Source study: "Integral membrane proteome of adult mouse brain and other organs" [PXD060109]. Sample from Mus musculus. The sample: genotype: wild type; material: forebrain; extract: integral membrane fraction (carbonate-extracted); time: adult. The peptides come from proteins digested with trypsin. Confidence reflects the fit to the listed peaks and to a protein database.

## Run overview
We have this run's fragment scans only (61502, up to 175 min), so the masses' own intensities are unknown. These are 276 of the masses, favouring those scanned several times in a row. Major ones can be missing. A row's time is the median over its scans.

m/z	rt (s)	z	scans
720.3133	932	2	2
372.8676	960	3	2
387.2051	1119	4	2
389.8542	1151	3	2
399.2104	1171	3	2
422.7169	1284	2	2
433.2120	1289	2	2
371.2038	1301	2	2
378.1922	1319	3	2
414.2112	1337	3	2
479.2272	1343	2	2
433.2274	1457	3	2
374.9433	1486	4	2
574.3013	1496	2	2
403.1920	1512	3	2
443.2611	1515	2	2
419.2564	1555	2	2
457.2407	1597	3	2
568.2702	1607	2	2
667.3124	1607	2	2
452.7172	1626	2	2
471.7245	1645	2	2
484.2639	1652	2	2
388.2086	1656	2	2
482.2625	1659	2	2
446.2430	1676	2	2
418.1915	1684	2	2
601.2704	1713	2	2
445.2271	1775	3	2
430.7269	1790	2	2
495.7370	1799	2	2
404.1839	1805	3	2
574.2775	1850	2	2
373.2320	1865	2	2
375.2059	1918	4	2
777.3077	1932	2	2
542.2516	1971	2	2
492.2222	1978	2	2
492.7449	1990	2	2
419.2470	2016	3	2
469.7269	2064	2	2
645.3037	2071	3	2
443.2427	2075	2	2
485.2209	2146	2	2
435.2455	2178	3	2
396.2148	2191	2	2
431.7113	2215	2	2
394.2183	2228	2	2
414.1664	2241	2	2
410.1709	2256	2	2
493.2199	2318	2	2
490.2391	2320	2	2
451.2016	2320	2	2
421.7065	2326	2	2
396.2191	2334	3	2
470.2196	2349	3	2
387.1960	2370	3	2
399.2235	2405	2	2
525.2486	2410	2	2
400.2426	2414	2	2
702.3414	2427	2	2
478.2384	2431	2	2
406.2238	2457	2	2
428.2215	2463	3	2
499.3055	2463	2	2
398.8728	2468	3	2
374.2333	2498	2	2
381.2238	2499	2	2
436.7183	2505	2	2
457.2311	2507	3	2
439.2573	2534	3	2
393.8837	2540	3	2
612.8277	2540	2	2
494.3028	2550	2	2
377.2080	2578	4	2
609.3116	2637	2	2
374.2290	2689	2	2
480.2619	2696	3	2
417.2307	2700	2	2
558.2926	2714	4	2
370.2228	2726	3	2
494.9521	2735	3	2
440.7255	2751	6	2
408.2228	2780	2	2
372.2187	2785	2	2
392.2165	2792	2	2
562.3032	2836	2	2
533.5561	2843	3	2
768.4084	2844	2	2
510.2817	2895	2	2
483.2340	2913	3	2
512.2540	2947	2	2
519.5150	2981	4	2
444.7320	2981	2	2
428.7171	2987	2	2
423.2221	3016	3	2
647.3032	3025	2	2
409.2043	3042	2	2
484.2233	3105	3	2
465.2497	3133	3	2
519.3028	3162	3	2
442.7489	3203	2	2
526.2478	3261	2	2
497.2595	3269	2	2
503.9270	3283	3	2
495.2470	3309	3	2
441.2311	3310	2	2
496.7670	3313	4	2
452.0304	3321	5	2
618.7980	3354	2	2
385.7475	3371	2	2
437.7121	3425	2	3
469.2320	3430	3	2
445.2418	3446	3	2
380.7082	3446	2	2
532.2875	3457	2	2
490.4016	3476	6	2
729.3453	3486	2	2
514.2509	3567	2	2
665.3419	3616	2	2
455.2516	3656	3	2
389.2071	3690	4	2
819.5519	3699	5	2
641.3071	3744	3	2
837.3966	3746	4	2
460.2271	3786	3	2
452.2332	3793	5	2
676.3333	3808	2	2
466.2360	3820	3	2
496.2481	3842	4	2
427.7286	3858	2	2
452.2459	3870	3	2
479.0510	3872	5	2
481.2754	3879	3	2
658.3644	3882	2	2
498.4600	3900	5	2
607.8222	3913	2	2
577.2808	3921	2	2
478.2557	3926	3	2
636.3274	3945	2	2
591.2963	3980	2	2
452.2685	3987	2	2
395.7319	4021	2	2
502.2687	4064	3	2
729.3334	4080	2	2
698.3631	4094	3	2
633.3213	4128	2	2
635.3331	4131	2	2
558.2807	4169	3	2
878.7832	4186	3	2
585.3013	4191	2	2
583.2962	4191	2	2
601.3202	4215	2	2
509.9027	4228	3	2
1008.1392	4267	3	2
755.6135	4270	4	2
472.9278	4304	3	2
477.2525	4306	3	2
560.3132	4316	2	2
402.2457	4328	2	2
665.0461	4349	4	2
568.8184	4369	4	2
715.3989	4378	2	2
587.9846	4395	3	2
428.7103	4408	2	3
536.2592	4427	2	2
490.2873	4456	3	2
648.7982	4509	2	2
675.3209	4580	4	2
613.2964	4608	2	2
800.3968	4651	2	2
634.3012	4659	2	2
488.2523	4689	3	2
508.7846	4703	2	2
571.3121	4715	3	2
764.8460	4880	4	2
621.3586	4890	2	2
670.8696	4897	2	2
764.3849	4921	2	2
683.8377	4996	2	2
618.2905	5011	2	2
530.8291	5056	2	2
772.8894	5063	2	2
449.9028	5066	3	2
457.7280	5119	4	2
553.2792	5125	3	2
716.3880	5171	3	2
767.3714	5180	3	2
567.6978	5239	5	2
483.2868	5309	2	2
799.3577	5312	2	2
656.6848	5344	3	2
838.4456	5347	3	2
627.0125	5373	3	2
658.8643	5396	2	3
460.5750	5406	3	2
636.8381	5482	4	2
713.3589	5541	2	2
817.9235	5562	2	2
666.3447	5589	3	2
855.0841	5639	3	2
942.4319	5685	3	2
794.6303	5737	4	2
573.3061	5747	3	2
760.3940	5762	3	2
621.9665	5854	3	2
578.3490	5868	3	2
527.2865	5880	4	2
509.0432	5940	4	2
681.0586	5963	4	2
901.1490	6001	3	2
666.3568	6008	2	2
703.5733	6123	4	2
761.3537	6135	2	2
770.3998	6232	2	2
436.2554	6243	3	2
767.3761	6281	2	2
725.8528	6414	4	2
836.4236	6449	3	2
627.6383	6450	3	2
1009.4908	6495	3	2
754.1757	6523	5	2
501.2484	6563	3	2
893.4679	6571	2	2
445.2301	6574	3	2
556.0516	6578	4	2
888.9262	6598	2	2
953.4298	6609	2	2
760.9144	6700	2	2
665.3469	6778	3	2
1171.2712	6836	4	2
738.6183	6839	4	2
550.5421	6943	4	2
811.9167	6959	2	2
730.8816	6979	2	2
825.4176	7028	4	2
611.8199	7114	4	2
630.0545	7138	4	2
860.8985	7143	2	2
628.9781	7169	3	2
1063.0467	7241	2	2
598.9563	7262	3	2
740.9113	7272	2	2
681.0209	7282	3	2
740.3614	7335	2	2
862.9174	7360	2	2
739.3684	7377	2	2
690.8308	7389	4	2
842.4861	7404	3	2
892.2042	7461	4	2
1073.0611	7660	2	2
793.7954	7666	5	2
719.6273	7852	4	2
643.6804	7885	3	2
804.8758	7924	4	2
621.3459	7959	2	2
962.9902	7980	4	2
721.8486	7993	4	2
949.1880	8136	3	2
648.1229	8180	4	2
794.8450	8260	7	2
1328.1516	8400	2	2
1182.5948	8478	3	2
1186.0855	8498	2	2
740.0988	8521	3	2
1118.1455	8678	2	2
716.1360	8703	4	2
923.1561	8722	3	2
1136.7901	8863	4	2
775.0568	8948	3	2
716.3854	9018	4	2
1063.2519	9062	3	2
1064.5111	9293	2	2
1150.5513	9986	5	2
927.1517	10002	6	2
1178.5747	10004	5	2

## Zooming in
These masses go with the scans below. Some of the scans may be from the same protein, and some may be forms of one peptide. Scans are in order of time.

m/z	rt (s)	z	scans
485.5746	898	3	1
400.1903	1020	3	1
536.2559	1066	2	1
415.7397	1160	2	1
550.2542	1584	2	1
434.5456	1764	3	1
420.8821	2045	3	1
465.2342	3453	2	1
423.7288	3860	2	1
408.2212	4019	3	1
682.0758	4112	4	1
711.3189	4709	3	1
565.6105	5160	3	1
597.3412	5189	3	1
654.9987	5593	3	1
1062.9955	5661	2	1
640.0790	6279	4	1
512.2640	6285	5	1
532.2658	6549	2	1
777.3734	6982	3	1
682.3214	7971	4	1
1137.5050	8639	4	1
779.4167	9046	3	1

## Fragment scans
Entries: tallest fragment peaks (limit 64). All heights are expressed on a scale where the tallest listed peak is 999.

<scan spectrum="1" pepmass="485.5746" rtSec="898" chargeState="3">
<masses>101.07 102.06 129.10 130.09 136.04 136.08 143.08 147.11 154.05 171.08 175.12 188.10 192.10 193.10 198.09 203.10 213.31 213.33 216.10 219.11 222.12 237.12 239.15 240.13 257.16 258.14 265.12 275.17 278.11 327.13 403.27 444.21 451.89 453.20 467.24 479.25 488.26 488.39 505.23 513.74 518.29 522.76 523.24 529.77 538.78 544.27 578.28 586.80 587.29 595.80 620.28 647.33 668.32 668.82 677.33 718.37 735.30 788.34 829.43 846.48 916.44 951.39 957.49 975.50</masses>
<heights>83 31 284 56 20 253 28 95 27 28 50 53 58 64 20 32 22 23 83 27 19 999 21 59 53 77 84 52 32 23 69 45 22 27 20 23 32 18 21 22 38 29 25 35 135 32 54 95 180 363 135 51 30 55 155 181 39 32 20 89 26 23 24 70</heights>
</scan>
Peaks accounted for: 147.11 -> y1 +K; 275.17 -> y2 +Q; 403.27 -> y3 +K; 518.29 -> y4 +D; 647.33 -> y5 +E; 718.37 -> y6 +A; 846.48 -> y7 +K; 975.50 -> y8 +E; 488.26 -> y8²⁺; 538.78 -> y9²⁺ +T; 595.80 -> y10²⁺ +N; 677.33 -> y11²⁺ +Y; 265.12 -> b2 +TY; 129.10 -> y1-H2O; 130.09 -> y1-NH3; 257.16 -> y2-H2O; 258.14 -> y2-NH3; 829.43 -> y7-NH3; 957.49 -> y8-H2O; 479.25 -> y8-H2O²⁺; 529.77 -> y9-H2O²⁺; 586.80 -> y10-H2O²⁺; 587.29 -> y10-NH3²⁺; 668.32 -> y11-H2O²⁺; 668.82 -> y11-NH3²⁺; 237.12 -> a2; 188.10 -> internal-NT-CO; 198.09 -> internal-NT-H2O; 216.10 -> internal-NT; 278.11 -> internal-YN; 444.21 -> internal-KAED; 101.07 -> imm. Q; 102.06 -> imm. E; 136.08 -> imm. Y
Peptide: TYNTEKAEDKQK (99%)

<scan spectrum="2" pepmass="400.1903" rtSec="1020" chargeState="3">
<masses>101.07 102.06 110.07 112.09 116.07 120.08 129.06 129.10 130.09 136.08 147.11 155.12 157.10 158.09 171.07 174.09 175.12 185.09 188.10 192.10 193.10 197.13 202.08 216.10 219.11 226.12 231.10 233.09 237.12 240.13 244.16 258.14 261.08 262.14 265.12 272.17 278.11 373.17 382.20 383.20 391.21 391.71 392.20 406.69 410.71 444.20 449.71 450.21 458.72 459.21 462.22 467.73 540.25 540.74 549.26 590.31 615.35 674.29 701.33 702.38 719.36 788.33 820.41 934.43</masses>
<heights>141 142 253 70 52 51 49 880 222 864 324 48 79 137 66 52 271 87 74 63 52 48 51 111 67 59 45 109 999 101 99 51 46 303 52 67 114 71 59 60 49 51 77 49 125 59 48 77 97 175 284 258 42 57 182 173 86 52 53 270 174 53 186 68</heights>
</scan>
Relative to scan 1, the neutral mass is about 256.15 Da lighter. The peaks in common include that scan's b2 and y1. Moved by the same mass, divided by the ion's charge: scan 1's y4 to 262.14 (y2 here), y6 to 462.22 (y4 here), y7 to 590.31 (y5 here), y8 to 719.36 (y6 here), y9²⁺ to 410.71 (y7²⁺ here).
Peaks accounted for: 147.11 -> y1 +K; 262.14 -> y2 +D; 462.22 -> y4 +AE; 590.31 -> y5 +K; 719.36 -> y6 +E; 820.41 -> y7 +T; 410.71 -> y7²⁺; 467.73 -> y8²⁺ +N; 549.26 -> y9²⁺ +Y; 265.12 -> b2 +TY; 129.10 -> y1-H2O; 130.09 -> y1-NH3; 373.17 -> y3-H2O; 444.20 -> y4-H2O; 458.72 -> y8-H2O²⁺; 459.21 -> y8-NH3²⁺; 540.25 -> y9-H2O²⁺; 540.74 -> y9-NH3²⁺; 237.12 -> a2; 188.10 -> internal-NT-CO; 216.10 -> internal-NT; 231.10 -> internal-TE; 240.13 -> internal-EK-H2O; 258.14 -> internal-EK; 278.11 -> internal-YN; 102.06 -> imm. E; 136.08 -> imm. Y
Peptide: TYNTEKAEDK (99%)

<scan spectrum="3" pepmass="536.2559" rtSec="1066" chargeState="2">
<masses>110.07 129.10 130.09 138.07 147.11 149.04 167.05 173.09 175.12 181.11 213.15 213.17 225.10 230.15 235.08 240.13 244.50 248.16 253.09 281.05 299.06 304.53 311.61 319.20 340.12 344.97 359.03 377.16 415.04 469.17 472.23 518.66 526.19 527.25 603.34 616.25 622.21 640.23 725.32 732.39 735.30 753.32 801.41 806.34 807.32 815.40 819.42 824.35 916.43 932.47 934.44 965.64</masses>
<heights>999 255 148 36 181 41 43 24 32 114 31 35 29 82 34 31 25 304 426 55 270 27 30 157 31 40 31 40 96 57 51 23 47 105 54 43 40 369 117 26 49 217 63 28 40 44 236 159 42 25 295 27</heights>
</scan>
Peaks accounted for: 147.11 -> y1 +K; 248.16 -> y2 +T; 319.20 -> y3 +A; 603.34 -> y6 +GNL; 732.39 -> y7 +E; 819.42 -> y8 +S; 934.44 -> y9 +D; 253.09 -> b2 +HD; 340.12 -> b3 +S; 469.17 -> b4 +E; 526.19 -> b5 +G; 640.23 -> b6 +N; 753.32 -> b7 +L; 377.16 -> b7²⁺; 824.35 -> b8 +A; 129.10 -> y1-H2O; 130.09 -> y1-NH3; 230.15 -> y2-H2O; 801.41 -> y8-H2O; 916.43 -> y9-H2O; 235.08 -> b2-H2O; 622.21 -> b6-H2O; 311.61 -> b6-H2O²⁺; 735.30 -> b7-H2O; 806.34 -> b8-H2O; 807.32 -> b8-NH3; 225.10 -> a2; 725.32 -> a7; 527.25 -> prec-H2O²⁺; 173.09 -> internal-AT; 110.07 -> imm. H
Peptide: HDSEGNLATK (99%)

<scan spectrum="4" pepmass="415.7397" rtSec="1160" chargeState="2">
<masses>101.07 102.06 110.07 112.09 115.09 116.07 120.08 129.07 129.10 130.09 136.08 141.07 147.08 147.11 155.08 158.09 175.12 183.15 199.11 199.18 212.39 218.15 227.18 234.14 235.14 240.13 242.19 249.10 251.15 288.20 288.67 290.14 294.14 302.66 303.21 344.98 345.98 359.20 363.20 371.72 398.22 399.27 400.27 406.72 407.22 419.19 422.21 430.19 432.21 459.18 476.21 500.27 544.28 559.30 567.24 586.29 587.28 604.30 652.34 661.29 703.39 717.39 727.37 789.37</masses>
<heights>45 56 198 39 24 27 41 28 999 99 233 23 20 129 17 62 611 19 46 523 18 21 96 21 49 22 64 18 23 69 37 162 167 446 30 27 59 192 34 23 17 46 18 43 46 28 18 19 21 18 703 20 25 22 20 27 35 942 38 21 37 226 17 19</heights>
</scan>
Peaks accounted for: 175.12 -> y1 +R; 290.14 -> y2 +D; 419.19 -> y3 +E; 476.21 -> y4 +G; 604.30 -> y5 +K; 302.66 -> y5²⁺; 717.39 -> y6 +L; 359.20 -> y6²⁺; 227.18 -> b2 +LL; 158.09 -> y1-NH3; 459.18 -> y4-NH3; 586.29 -> y5-H2O; 587.28 -> y5-NH3; 294.14 -> y5-NH3²⁺; 199.18 -> a2; 242.19 -> internal-LK; 102.06 -> imm. E; 112.09 -> imm. R-NH3
Peptide: LLKGEDR (99%)

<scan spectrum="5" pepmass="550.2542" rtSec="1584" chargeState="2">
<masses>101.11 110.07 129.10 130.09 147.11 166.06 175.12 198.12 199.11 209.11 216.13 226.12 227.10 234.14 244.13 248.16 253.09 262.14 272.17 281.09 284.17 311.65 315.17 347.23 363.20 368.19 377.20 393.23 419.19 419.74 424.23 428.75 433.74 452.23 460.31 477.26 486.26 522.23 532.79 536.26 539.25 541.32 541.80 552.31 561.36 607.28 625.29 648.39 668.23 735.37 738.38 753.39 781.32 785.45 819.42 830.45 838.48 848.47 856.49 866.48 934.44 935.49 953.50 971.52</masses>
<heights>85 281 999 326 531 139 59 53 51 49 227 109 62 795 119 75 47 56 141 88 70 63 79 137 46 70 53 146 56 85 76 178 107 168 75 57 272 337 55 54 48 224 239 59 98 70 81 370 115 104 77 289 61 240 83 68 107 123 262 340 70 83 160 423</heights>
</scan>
Against scan 3, the neutral mass is about 28.00 Da heavier. The peaks in common include scan 3's y1, y2, y8 and y9. Moved by the same mass: that scan's b2 to 281.09, b6 to 668.23, b7 to 781.32.
Peaks accounted for: 147.11 -> y1 +K; 248.16 -> y2 +T; 819.42 -> y8; 934.44 -> y9 +D; 166.06 -> b1 +(+27.99)-H; 281.09 -> b2 +D; 668.23 -> b6; 781.32 -> b7 +L; 129.10 -> y1-H2O; 130.09 -> y1-NH3; 253.09 -> a2; 101.11 -> imm. K; 110.07 -> imm. H
Peptide: (+27.99)-HDSEGNLATK (90%)

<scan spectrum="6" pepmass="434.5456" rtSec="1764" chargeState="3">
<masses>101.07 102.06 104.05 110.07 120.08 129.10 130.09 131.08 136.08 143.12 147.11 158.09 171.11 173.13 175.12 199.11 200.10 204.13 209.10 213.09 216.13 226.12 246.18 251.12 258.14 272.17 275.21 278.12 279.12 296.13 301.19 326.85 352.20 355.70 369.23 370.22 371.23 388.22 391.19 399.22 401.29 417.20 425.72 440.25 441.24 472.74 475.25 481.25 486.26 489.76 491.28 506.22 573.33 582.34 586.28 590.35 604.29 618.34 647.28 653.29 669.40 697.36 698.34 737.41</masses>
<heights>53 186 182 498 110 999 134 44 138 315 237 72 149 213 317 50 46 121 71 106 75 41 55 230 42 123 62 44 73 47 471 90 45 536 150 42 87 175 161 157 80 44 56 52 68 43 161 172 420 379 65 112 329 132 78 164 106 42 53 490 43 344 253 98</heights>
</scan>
Peaks accounted for: 147.11 -> y1 +K; 204.13 -> y2 +G; 301.19 -> y3 +P; 388.22 -> y4 +S; 475.25 -> y5 +S; 604.29 -> y6 +E; 371.23 -> b3 +KLE; 486.26 -> b4 +D; 698.34 -> b6 +PD; 129.10 -> y1-H2O; 130.09 -> y1-NH3; 586.28 -> y6-H2O; 102.06 -> imm. E
Peptide: KLEDPDESSPGK (99%)

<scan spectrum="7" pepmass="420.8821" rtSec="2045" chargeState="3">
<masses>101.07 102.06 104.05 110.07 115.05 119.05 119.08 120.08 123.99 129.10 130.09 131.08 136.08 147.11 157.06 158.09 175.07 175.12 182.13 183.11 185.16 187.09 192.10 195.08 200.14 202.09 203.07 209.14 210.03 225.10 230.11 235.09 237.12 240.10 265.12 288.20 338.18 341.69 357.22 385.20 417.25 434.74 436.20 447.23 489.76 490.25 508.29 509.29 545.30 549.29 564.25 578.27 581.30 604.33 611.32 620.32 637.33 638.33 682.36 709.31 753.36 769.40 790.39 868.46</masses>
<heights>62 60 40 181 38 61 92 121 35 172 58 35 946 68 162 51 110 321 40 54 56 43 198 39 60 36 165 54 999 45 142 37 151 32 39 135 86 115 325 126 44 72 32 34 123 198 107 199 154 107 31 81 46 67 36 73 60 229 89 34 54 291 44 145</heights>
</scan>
Peaks accounted for: 175.12 -> y1 +R; 288.20 -> y2 +L; 417.25 -> y3 +E; 545.30 -> y4 +Q; 682.36 -> y5 +H; 341.69 -> y5²⁺; 769.40 -> y6 +S; 385.20 -> y6²⁺; 868.46 -> y7 +V; 434.74 -> y7²⁺; 549.29 -> y9²⁺ +TQ; 265.12 -> b2 +YT; 158.09 -> y1-NH3; 489.76 -> y8-H2O²⁺; 490.25 -> y8-NH3²⁺; 237.12 -> a2; 225.10 -> internal-SH; 230.11 -> internal-TQ; 101.07 -> imm. Q; 102.06 -> imm. E; 110.07 -> imm. H; 136.08 -> imm. Y
Peptide: YTQVSHQELR (99%)

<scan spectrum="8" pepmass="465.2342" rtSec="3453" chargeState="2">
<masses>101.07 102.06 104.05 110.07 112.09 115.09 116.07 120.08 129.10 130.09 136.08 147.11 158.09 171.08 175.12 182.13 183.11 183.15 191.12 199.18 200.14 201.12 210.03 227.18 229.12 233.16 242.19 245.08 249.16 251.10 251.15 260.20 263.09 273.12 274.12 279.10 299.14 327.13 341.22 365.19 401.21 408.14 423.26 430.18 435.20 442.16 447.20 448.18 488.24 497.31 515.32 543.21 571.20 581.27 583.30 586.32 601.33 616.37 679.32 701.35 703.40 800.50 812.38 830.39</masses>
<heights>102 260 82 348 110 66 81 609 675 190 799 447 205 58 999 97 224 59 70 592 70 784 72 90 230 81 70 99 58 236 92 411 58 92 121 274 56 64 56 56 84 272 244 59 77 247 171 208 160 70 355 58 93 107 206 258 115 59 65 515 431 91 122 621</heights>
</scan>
Peaks accounted for: 147.11 -> y1 +K; 260.20 -> y2 +L; 423.26 -> y3 +Y; 586.32 -> y4 +Y; 701.35 -> y5 +D; 830.39 -> y6 +E; 229.12 -> b2 +VE; 129.10 -> y1-H2O; 130.09 -> y1-NH3; 242.19 -> y2-H2O; 812.38 -> y6-H2O; 201.12 -> a2; 408.14 -> internal-EDY; 442.16 -> internal-DYY; 571.20 -> internal-EDYY; 102.06 -> imm. E; 136.08 -> imm. Y
Peptide: VEDYYLK (99%)

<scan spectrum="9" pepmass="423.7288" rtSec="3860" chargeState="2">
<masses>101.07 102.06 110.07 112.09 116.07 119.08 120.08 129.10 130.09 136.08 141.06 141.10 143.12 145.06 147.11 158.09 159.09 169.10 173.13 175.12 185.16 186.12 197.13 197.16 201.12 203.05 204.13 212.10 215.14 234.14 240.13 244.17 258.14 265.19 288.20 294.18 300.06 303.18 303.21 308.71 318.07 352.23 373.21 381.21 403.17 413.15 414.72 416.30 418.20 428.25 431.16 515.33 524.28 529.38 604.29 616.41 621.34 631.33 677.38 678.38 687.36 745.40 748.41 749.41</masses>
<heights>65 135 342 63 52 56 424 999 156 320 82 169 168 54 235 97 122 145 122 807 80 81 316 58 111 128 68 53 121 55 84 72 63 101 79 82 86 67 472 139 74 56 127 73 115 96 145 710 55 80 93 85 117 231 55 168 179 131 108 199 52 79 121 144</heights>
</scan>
Peaks accounted for: 175.12 -> y1 +R; 303.21 -> y2 +K; 416.30 -> y3 +L; 529.38 -> y4 +L; 265.19 -> y4²⁺; 616.41 -> y5 +S; 308.71 -> y5²⁺; 352.23 -> y6²⁺ +S; 318.07 -> b3 +C(+39.99)SS; 431.16 -> b4 +L; 158.09 -> y1-NH3; 300.06 -> b3-H2O; 413.15 -> b4-H2O; 203.05 -> a2; 403.17 -> a4; 414.72 -> prec-H2O²⁺; 112.09 -> imm. R-NH3
Peptide: C(+39.99)SSLLKR (90%)

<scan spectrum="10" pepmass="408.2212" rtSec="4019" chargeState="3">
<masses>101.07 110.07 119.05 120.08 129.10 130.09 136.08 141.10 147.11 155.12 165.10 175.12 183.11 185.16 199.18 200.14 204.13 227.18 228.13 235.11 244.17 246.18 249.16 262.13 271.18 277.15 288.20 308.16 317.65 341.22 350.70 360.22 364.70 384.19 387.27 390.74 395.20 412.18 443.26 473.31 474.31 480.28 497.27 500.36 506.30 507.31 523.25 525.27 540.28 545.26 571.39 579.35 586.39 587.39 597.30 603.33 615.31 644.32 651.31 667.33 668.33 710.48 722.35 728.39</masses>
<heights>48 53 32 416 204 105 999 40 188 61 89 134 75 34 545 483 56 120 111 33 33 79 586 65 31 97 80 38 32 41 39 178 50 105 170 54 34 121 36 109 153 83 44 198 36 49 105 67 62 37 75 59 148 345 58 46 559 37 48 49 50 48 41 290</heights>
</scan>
Peaks accounted for: -
Peptide: no reliable match

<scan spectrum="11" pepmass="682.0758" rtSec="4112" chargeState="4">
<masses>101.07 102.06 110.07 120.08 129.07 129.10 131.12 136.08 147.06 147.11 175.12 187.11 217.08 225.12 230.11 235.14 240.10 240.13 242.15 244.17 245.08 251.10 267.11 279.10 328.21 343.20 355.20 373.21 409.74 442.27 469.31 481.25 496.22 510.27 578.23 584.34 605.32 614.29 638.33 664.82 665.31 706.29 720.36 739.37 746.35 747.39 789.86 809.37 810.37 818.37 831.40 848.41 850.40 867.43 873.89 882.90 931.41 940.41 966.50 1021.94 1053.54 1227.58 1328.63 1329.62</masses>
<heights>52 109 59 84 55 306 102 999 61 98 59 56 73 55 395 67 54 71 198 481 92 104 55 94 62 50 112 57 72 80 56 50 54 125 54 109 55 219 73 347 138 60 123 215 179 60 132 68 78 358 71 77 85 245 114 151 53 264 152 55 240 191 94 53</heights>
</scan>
Peaks accounted for: -
Peptide: no confident match

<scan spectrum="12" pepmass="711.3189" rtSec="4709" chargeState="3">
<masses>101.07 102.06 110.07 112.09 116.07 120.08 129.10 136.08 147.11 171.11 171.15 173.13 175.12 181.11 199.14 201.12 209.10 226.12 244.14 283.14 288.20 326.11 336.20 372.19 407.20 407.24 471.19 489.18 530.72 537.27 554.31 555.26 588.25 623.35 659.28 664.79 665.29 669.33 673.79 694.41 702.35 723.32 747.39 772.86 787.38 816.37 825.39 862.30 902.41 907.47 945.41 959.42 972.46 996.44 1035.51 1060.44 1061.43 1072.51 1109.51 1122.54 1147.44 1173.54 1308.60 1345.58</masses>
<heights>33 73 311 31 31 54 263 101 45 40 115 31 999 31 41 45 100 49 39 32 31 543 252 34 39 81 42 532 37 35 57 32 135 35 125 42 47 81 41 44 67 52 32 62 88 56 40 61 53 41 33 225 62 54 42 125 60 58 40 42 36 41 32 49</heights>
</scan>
Peaks accounted for: 175.12 -> y1 +R; 326.11 -> y2 +C(+47.98); 489.18 -> y3 +Y; 588.25 -> y4 +V; 659.28 -> y5 +A; 787.38 -> y6 +K; 902.41 -> y7 +D; 959.42 -> y8 +G; 1072.51 -> y9 +L; 199.14 -> b2 +VV; 336.20 -> b3 +H; 407.24 -> b4 +A; 554.31 -> b5 +F; 669.33 -> b6 +D; 816.37 -> b7 +M(+15.99); 945.41 -> b8 +E; 1060.44 -> b9 +D; 530.72 -> b9²⁺; 1345.58 -> b12 +LGD; 772.86 -> b14²⁺ +KA; 996.44 -> b9-CH4SO; 171.15 -> a2; 171.11 -> internal-LG; 181.11 -> internal-HA-CO; 209.10 -> internal-HA; 372.19 -> internal-GDKA; 102.06 -> imm. E; 110.07 -> imm. H; 112.09 -> imm. R-NH3; 120.08 -> imm. F; 136.08 -> imm. Y
Peptide: VVHAFDM(+15.99)EDLGDKAVYC(+47.98)R (90%)

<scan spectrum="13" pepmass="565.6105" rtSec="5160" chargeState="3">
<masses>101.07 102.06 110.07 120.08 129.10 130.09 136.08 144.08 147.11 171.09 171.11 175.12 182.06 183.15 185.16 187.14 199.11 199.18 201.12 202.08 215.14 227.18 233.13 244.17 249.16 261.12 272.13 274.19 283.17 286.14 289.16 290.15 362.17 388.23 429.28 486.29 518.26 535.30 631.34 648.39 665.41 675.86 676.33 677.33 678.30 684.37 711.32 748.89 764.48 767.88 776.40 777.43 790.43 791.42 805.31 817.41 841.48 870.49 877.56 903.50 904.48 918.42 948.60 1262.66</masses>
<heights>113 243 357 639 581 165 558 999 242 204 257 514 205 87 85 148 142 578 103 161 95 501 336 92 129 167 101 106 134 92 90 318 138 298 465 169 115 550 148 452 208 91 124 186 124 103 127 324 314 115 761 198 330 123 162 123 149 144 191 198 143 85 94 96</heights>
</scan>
Peaks accounted for: 175.12 -> y1 +R; 289.16 -> y2 +N; 388.23 -> y3 +V; 535.30 -> y4 +F; 648.39 -> y5 +L; 777.43 -> y6 +E; 202.08 -> b2 +SN; 805.31 -> b7; 918.42 -> b8 +I; 272.13 -> y2-NH3; 102.06 -> imm. E; 120.08 -> imm. F
Peptide: SNEC(+57.02)KADIELFVNR (99%)

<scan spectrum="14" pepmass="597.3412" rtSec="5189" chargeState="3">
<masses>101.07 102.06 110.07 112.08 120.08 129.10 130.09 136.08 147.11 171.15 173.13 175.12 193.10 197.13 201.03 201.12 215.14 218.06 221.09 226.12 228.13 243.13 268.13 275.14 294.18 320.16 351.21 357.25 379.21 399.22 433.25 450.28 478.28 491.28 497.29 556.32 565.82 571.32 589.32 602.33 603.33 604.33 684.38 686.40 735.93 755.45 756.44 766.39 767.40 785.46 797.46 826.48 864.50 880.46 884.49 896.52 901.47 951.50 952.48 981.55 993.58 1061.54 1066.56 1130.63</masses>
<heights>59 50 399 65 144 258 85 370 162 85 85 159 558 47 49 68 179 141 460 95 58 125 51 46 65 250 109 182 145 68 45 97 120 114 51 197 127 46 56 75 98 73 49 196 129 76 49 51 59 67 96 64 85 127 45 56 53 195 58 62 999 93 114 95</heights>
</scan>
Peaks accounted for: 175.12 -> y1 +R; 556.32 -> y5; 684.38 -> y6 +Q; 797.46 -> y7 +I; 896.52 -> y8 +V; 993.58 -> y9 +P; 497.29 -> y9²⁺; 1130.63 -> y10 +H; 565.82 -> y10²⁺; 686.40 -> y13²⁺ +GAI; 735.93 -> y14²⁺ +V; 785.46 -> y15²⁺ +V; 221.09 -> b2 +GY; 320.16 -> b3 +V; 399.22 -> b8²⁺; 193.10 -> a2; 197.13 -> internal-PV; 226.12 -> internal-QP; 228.13 -> internal-VGA; 379.21 -> internal-GAIH; 101.07 -> imm. Q; 110.07 -> imm. H; 136.08 -> imm. Y
Peptide: GYVVGAIHPVIQPVGQR (99%)

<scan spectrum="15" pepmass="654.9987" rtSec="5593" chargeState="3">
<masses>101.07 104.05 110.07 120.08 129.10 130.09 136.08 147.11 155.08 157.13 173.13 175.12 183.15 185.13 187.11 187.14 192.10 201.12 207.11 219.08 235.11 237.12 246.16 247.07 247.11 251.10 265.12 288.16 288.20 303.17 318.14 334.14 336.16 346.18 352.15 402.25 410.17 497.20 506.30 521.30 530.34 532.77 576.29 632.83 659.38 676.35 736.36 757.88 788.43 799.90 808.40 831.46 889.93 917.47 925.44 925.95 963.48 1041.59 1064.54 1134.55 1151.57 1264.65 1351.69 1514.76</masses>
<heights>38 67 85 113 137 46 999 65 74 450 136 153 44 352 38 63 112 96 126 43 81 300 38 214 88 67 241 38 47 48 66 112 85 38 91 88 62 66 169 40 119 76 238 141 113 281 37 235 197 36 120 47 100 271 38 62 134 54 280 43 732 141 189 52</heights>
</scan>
Peaks accounted for: 175.12 -> y1 +R; 288.20 -> y2 +I; 402.25 -> y3 +N; 530.34 -> y4 +K; 659.38 -> y5 +E; 788.43 -> y6 +E; 917.47 -> y7 +E; 1064.54 -> y8 +F; 532.77 -> y8²⁺; 1151.57 -> y9 +S; 576.29 -> y9²⁺; 1264.65 -> y10 +I; 632.83 -> y10²⁺; 1351.69 -> y11 +S; 676.35 -> y11²⁺; 1514.76 -> y12 +Y; 757.88 -> y12²⁺; 808.40 -> y13²⁺ +T; 889.93 -> y14²⁺ +Y; 925.44 -> y15²⁺ +A; 185.13 -> b2 +IA; 1134.55 -> y9-NH3; 157.13 -> a2; 173.13 -> internal-SI-CO; 201.12 -> internal-SI; 207.11 -> internal-AY-CO; 235.11 -> internal-AY; 237.12 -> internal-YT-CO; 247.11 -> internal-YT-H2O; 251.10 -> internal-YS; 265.12 -> internal-YT; 288.16 -> internal-SIS; 318.14 -> internal-AYT-H2O; 334.14 -> internal-TYS-H2O; 336.16 -> internal-AYT; 352.15 -> internal-TYS; 120.08 -> imm. F; 136.08 -> imm. Y; 925.95 -> y15²⁺ isotope
Peptide: IAYTYSISFEEEKNIR (99%)

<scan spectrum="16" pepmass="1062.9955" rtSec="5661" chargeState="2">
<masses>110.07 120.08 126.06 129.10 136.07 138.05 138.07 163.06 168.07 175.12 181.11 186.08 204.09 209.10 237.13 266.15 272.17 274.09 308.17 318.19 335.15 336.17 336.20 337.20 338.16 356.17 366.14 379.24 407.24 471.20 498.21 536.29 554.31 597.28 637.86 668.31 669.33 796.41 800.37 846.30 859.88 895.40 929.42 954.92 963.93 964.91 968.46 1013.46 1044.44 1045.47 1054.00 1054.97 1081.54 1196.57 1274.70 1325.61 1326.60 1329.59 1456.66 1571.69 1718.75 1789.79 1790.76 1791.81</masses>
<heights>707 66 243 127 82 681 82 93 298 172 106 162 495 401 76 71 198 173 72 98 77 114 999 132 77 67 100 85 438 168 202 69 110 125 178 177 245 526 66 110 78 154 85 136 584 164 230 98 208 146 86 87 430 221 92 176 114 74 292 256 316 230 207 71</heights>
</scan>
Relative to scan 12, the neutral mass is about 6.96 Da lighter. Shared peaks include scan 12's b3, b4, b5, b6 and y1.
Peaks accounted for: 175.12 -> y1 +R; 335.15 -> y2 +C(+57.02); 498.21 -> y3 +Y; 597.28 -> y4 +V; 668.31 -> y5 +A; 796.41 -> y6 +K; 968.46 -> y8 +GD; 1081.54 -> y9 +L; 1196.57 -> y10 +D; 1325.61 -> y11 +E; 1456.66 -> y12 +M; 1571.69 -> y13 +D; 1718.75 -> y14 +F; 859.88 -> y14²⁺; 1789.79 -> y15 +A; 895.40 -> y15²⁺; 963.93 -> y16²⁺ +H; 1013.46 -> y17²⁺ +V; 336.20 -> b3 +VVH; 407.24 -> b4 +A; 554.31 -> b5 +F; 669.33 -> b6 +D; 800.37 -> b7 +M; 929.42 -> b8 +E; 1044.44 -> b9 +D; 1329.59 -> b12 +LGD; 954.92 -> y16-H2O²⁺; 318.19 -> b3-H2O; 536.29 -> b5-H2O; 379.24 -> a4; 1054.00 -> prec-H2O²⁺; 181.11 -> internal-HA-CO; 209.10 -> internal-HA; 237.13 -> internal-VH; 308.17 -> internal-VHA; 356.17 -> internal-HAF; 471.20 -> internal-HAFD; 110.07 -> imm. H; 120.08 -> imm. F; 136.07 -> imm. Y
Peptide: VVHAFDMEDLGDKAVYC(+57.02)R (99%)

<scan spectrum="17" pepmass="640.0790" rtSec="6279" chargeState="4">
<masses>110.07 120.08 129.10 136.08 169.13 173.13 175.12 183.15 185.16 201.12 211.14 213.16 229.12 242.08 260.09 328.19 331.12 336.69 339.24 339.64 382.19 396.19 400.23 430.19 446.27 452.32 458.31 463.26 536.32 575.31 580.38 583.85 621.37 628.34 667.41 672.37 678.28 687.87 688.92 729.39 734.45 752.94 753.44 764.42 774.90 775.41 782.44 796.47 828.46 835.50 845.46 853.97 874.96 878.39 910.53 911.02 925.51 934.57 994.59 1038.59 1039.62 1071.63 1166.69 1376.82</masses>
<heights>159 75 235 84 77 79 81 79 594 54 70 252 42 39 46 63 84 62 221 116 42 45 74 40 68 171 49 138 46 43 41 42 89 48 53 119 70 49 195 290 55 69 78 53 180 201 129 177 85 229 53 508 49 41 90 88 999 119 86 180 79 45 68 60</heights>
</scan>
Peaks accounted for: 175.12 -> y1 +R; 458.31 -> y4 +GLL; 621.37 -> y5 +Y; 734.45 -> y6 +L; 835.50 -> y7 +T; 934.57 -> y8 +V; 1071.63 -> y9 +H; 536.32 -> y9²⁺; 687.87 -> y12²⁺ +DST; 774.90 -> y14²⁺ +SS; 874.96 -> y16²⁺ +SI; 678.28 -> b6-H2O; 339.64 -> b6-H2O²⁺; 396.19 -> b7-H2O²⁺; 878.39 -> b8-H2O; 110.07 -> imm. H; 136.08 -> imm. Y; 775.41 -> y14²⁺ isotope
Peptide: EGKEHDLSISSDSTHVTLYGLLR (90%)
Another precursor seems to contribute: VLDSGAPIKIPVGPETLGR, 3+, precursor 640.37. Ions: 213.16 -> b2; 328.19 -> b3; 446.27 -> y4; 575.31 -> y5; 672.37 -> y6; 729.39 -> y7; 828.46 -> y8; 925.51 -> y9; 994.59 -> b10; 1038.59 -> y10; 1166.69 -> y11; 1376.82 -> y13

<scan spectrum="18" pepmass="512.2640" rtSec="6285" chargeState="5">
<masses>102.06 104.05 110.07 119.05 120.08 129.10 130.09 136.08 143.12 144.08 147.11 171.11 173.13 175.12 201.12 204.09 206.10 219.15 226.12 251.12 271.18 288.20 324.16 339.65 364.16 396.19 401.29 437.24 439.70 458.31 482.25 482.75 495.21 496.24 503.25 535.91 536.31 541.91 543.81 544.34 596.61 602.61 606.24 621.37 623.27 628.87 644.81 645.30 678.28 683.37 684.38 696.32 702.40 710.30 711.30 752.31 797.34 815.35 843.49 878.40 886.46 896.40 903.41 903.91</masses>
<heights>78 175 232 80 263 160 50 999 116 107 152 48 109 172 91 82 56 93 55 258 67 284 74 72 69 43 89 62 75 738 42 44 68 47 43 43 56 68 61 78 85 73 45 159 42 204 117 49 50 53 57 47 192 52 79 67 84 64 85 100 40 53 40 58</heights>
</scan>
Same neutral mass as scan 17, at another charge and at about the same time. The peaks in common include that scan's y1, y4, y5 and y9²⁺.
Peaks accounted for: 175.12 -> y1 +R; 288.20 -> y2 +L; 401.29 -> y3 +L; 458.31 -> y4 +G; 621.37 -> y5 +Y; 536.31 -> y9²⁺; 896.40 -> b8; 541.91 -> b15³⁺; 271.18 -> y2-NH3; 678.28 -> b6-H2O; 339.65 -> b6-H2O²⁺; 396.19 -> b7-H2O²⁺; 878.40 -> b8-H2O; 439.70 -> b8-H2O²⁺; 496.24 -> b9-H2O²⁺; 903.41 -> b17-H2O²⁺; 903.91 -> b17-NH3²⁺; 102.06 -> a1; 143.12 -> internal-GL-CO; 171.11 -> internal-GL; 173.13 -> internal-LS-CO; 201.12 -> internal-LS; 110.07 -> imm. H; 136.08 -> imm. Y
Peptide: EGKEHDLSISSDSTHVTLYGLLR (90%)

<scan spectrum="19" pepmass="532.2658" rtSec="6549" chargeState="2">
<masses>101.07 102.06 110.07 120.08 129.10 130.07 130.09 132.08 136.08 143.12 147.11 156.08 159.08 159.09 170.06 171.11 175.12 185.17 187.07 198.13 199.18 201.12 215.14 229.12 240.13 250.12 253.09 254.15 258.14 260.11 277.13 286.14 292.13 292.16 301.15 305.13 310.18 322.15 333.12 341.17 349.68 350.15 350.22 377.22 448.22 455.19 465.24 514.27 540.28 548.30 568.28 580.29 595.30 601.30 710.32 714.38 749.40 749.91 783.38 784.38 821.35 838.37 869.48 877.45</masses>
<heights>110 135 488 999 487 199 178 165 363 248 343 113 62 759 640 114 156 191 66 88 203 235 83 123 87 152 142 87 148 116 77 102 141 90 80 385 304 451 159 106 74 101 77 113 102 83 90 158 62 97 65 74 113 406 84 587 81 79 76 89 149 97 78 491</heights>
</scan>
Peaks accounted for: 147.11 -> y1 +K; 310.18 -> y2 +Y; 514.27 -> y4 +GF; 601.30 -> y5 +S; 301.15 -> y5²⁺; 714.38 -> y6 +L; 877.45 -> y7 +Y; 350.15 -> b2 +WY; 129.10 -> y1-H2O; 130.09 -> y1-NH3; 292.16 -> y2-H2O; 322.15 -> a2; 201.12 -> internal-LS; 240.13 -> internal-LSG-H2O; 258.14 -> internal-LSG; 292.13 -> internal-SGF; 455.19 -> internal-SGFY; 120.08 -> imm. F; 136.08 -> imm. Y; 159.09 -> imm. W
Peptide: WYLSGFYK (99%)

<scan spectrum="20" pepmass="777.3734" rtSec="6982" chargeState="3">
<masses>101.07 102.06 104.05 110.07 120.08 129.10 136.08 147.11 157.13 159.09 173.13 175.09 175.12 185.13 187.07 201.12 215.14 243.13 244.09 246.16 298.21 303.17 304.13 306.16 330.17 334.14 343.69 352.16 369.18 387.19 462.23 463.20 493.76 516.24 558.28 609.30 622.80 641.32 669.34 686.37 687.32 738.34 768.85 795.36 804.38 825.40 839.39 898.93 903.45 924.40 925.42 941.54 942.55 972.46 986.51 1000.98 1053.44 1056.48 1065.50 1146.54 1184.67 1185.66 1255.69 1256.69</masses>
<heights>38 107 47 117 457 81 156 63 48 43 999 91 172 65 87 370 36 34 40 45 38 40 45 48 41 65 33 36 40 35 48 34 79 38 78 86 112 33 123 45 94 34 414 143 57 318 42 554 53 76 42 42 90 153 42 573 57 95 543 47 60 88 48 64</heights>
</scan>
Peaks accounted for: 175.12 -> y1 +R; 686.37 -> y6; 343.69 -> y6²⁺; 986.51 -> y10; 493.76 -> y10²⁺; 558.28 -> y11²⁺ +E; 622.80 -> y12²⁺ +E; 687.32 -> y13²⁺ +E; 768.85 -> y14²⁺ +Y; 825.40 -> y15²⁺ +I; 898.93 -> y16²⁺ +F; 972.46 -> y17²⁺ +F; 1000.98 -> y18²⁺ +G; 1065.50 -> y19²⁺ +E; 201.12 -> b2 +SL; 330.17 -> b3 +E; 387.19 -> b4 +G; 669.34 -> y6-NH3; 1056.48 -> y19-H2O²⁺; 369.18 -> b4-H2O; 516.24 -> b5-H2O; 173.13 -> a2; 187.07 -> internal-EG; 215.14 -> internal-LE-CO; 243.13 -> internal-LE; 352.16 -> internal-GFF; 102.06 -> imm. E; 120.08 -> imm. F; 136.08 -> imm. Y
Peptide: SLEGFFIYEEEGSGVPGSNRR (99%)

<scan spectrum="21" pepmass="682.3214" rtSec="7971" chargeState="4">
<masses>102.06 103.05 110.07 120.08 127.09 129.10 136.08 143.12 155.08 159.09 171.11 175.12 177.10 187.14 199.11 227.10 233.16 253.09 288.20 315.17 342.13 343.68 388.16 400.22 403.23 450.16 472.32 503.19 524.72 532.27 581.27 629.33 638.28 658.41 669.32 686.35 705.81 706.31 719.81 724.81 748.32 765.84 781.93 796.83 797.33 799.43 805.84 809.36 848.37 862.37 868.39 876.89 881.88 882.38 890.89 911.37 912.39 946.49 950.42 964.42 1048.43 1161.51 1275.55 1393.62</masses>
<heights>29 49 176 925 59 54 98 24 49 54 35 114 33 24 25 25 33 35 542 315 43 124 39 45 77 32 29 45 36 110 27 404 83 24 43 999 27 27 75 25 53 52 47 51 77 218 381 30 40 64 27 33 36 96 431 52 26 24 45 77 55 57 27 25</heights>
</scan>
Peaks accounted for: 175.12 -> y1 +R; 288.20 -> y2 +L; 403.23 -> y3 +D; 532.27 -> y4 +E; 629.33 -> y5 +P; 315.17 -> y5²⁺; 686.35 -> y6 +G; 343.68 -> y6²⁺; 799.43 -> y7 +L; 400.22 -> y7²⁺; 946.49 -> y8 +F; 388.16 -> b3 +YSH; 503.19 -> b4 +D; 911.37 -> b7 +FNF; 1048.43 -> b8 +H; 524.72 -> b8²⁺; 1161.51 -> b9 +I; 581.27 -> b9²⁺; 1275.55 -> b10 +N; 638.28 -> b10²⁺; 719.81 -> b11²⁺ +Y; 748.32 -> b12²⁺ +G; 805.84 -> b13²⁺ +D; 862.37 -> b14²⁺ +L; 890.89 -> b15²⁺ +G; 964.42 -> b16²⁺ +F; 669.32 -> y6-NH3; 796.83 -> b13-H2O²⁺; 797.33 -> b13-NH3²⁺; 881.88 -> b15-H2O²⁺; 882.38 -> b15-NH3²⁺; 127.09 -> internal-GP-CO; 143.12 -> internal-LG-CO; 155.08 -> internal-GP; 171.11 -> internal-LG; 199.11 -> internal-PE-CO; 227.10 -> internal-PE; 253.09 -> internal-HD; 342.13 -> internal-PED; 450.16 -> internal-NYGD; 102.06 -> imm. E; 110.07 -> imm. H; 120.08 -> imm. F; 136.08 -> imm. Y
Peptide: YSHDFNFHINYGDLGFLGPEDLR (99%)

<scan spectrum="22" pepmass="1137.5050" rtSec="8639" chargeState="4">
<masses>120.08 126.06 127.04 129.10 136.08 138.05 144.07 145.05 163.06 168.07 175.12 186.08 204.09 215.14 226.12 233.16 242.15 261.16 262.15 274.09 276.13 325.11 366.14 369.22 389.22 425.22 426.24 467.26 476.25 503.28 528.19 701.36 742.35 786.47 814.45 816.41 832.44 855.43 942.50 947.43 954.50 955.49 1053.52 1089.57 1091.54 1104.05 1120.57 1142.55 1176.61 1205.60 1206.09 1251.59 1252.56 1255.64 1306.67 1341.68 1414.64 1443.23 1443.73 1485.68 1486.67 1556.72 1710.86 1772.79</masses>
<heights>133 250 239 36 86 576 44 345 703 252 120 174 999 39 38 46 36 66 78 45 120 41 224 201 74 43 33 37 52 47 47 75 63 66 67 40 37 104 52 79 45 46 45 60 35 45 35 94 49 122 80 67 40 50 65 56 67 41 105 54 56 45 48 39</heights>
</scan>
Peaks accounted for: 175.12 -> y1 +R; 262.15 -> y2 +S; 425.22 -> y3 +Y; 1104.05 -> y19²⁺; 276.13 -> b2 +FQ; 389.22 -> b3 +I; 476.25 -> b4 +S; 701.36 -> b6 +PQ; 814.45 -> b7 +L; 942.50 -> b8 +Q; 1089.57 -> b9 +F; 1176.61 -> b10 +S; 1255.64 -> b11-H2O; 138.05 -> oxonium HexNAc fragment; 144.07 -> oxonium HexNAc fragment; 168.07 -> oxonium HexNAc-2H2O; 186.08 -> oxonium HexNAc-H2O; 204.09 -> oxonium HexNAc; 366.14 -> oxonium HexHexNAc; 528.19 -> oxonium Hex2HexNAc; 1341.68 -> Y0²⁺; 1443.23 -> Y1²⁺; 226.12 -> internal-PQ; 242.15 -> internal-QI; 467.26 -> internal-PQLQ; 120.08 -> imm. F; 136.08 -> imm. Y; 1443.73 -> Y1²⁺ isotope
Peptide: FQISPQLQFSPEEVLGMVLN(+1864.63)YSR (90%)

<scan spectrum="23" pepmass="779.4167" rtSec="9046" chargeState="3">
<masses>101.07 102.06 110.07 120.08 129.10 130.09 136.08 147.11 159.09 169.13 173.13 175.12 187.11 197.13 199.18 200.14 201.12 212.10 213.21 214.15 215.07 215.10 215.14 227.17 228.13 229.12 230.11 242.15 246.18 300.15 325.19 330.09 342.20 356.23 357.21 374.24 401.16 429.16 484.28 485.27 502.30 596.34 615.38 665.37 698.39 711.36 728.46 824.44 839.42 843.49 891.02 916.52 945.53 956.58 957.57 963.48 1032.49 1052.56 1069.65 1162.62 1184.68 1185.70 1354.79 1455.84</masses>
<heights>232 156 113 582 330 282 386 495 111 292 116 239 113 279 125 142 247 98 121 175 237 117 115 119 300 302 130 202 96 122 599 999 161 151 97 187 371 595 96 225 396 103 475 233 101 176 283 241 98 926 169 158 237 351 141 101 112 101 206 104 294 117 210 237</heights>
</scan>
Peaks accounted for: -
Peptide: none found

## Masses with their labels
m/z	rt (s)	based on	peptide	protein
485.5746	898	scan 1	TYNTEKAEDKQK	Tm9sf2
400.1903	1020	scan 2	TYNTEKAEDK	Tm9sf2
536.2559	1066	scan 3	HDSEGNLATK	Rftn2
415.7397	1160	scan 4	LLKGEDR	Rftn2
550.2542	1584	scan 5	(+27.99)-HDSEGNLATK	Rftn2
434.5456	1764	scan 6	KLEDPDESSPGK	Rftn2
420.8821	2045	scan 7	YTQVSHQELR	Gdpd5
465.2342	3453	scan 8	VEDYYLK	Rftn2
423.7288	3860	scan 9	C(+39.99)SSLLKR	Osbpl8
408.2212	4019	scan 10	unlabelled	-
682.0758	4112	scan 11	unlabelled	-
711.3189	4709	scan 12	VVHAFDM(+15.99)EDLGDKAVYC(+47.98)R	Cisd1
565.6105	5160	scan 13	SNEC(+57.02)KADIELFVNR	Tm9sf2
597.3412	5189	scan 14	GYVVGAIHPVIQPVGQR	Rftn2
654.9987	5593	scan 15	IAYTYSISFEEEKNIR	Tm9sf2
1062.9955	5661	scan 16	VVHAFDMEDLGDKAVYC(+57.02)R	Cisd1
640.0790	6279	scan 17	EGKEHDLSISSDSTHVTLYGLLR	Osbpl8
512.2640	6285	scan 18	EGKEHDLSISSDSTHVTLYGLLR	Osbpl8
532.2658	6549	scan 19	WYLSGFYK	Osbpl8 (or a close relative)
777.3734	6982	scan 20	SLEGFFIYEEEGSGVPGSNRR	Rftn2
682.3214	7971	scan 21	YSHDFNFHINYGDLGFLGPEDLR	Hyou1
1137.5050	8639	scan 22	FQISPQLQFSPEEVLGMVLN(+1864.63)YSR	Hyou1
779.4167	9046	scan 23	unlabelled	-

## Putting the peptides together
- Scans 1, 2, 13 and 15: 4 peptides of Transmembrane 9 superfamily member 2 (Tm9sf2, P58021). These scans cover residues 52-65, 126-137 and 266-281 of its 662 residues.
- Scans 3, 4, 5, 6, 8, 14 and 20: 6 peptides of Raftlin-2 (Rftn2, Q8CHX7). These scans cover residues 7-18, 66-89, 315-335, 382-391 and 416-422 of its 500 residues.
- Scans 9, 17, 18 and 19: 3 peptides of Oxysterol-binding protein-related protein 8 (Osbpl8, B9EJ86). These scans cover residues 266-272, 277-299 and 468-475 of its 889 residues. 1 of the peptides could also come from a close relative.
- Scans 21 and 22: 2 peptides of Hypoxia up-regulated protein 1 (Hyou1, Q9JKR6). These scans cover residues 136-158 and 487-509 of its 999 residues.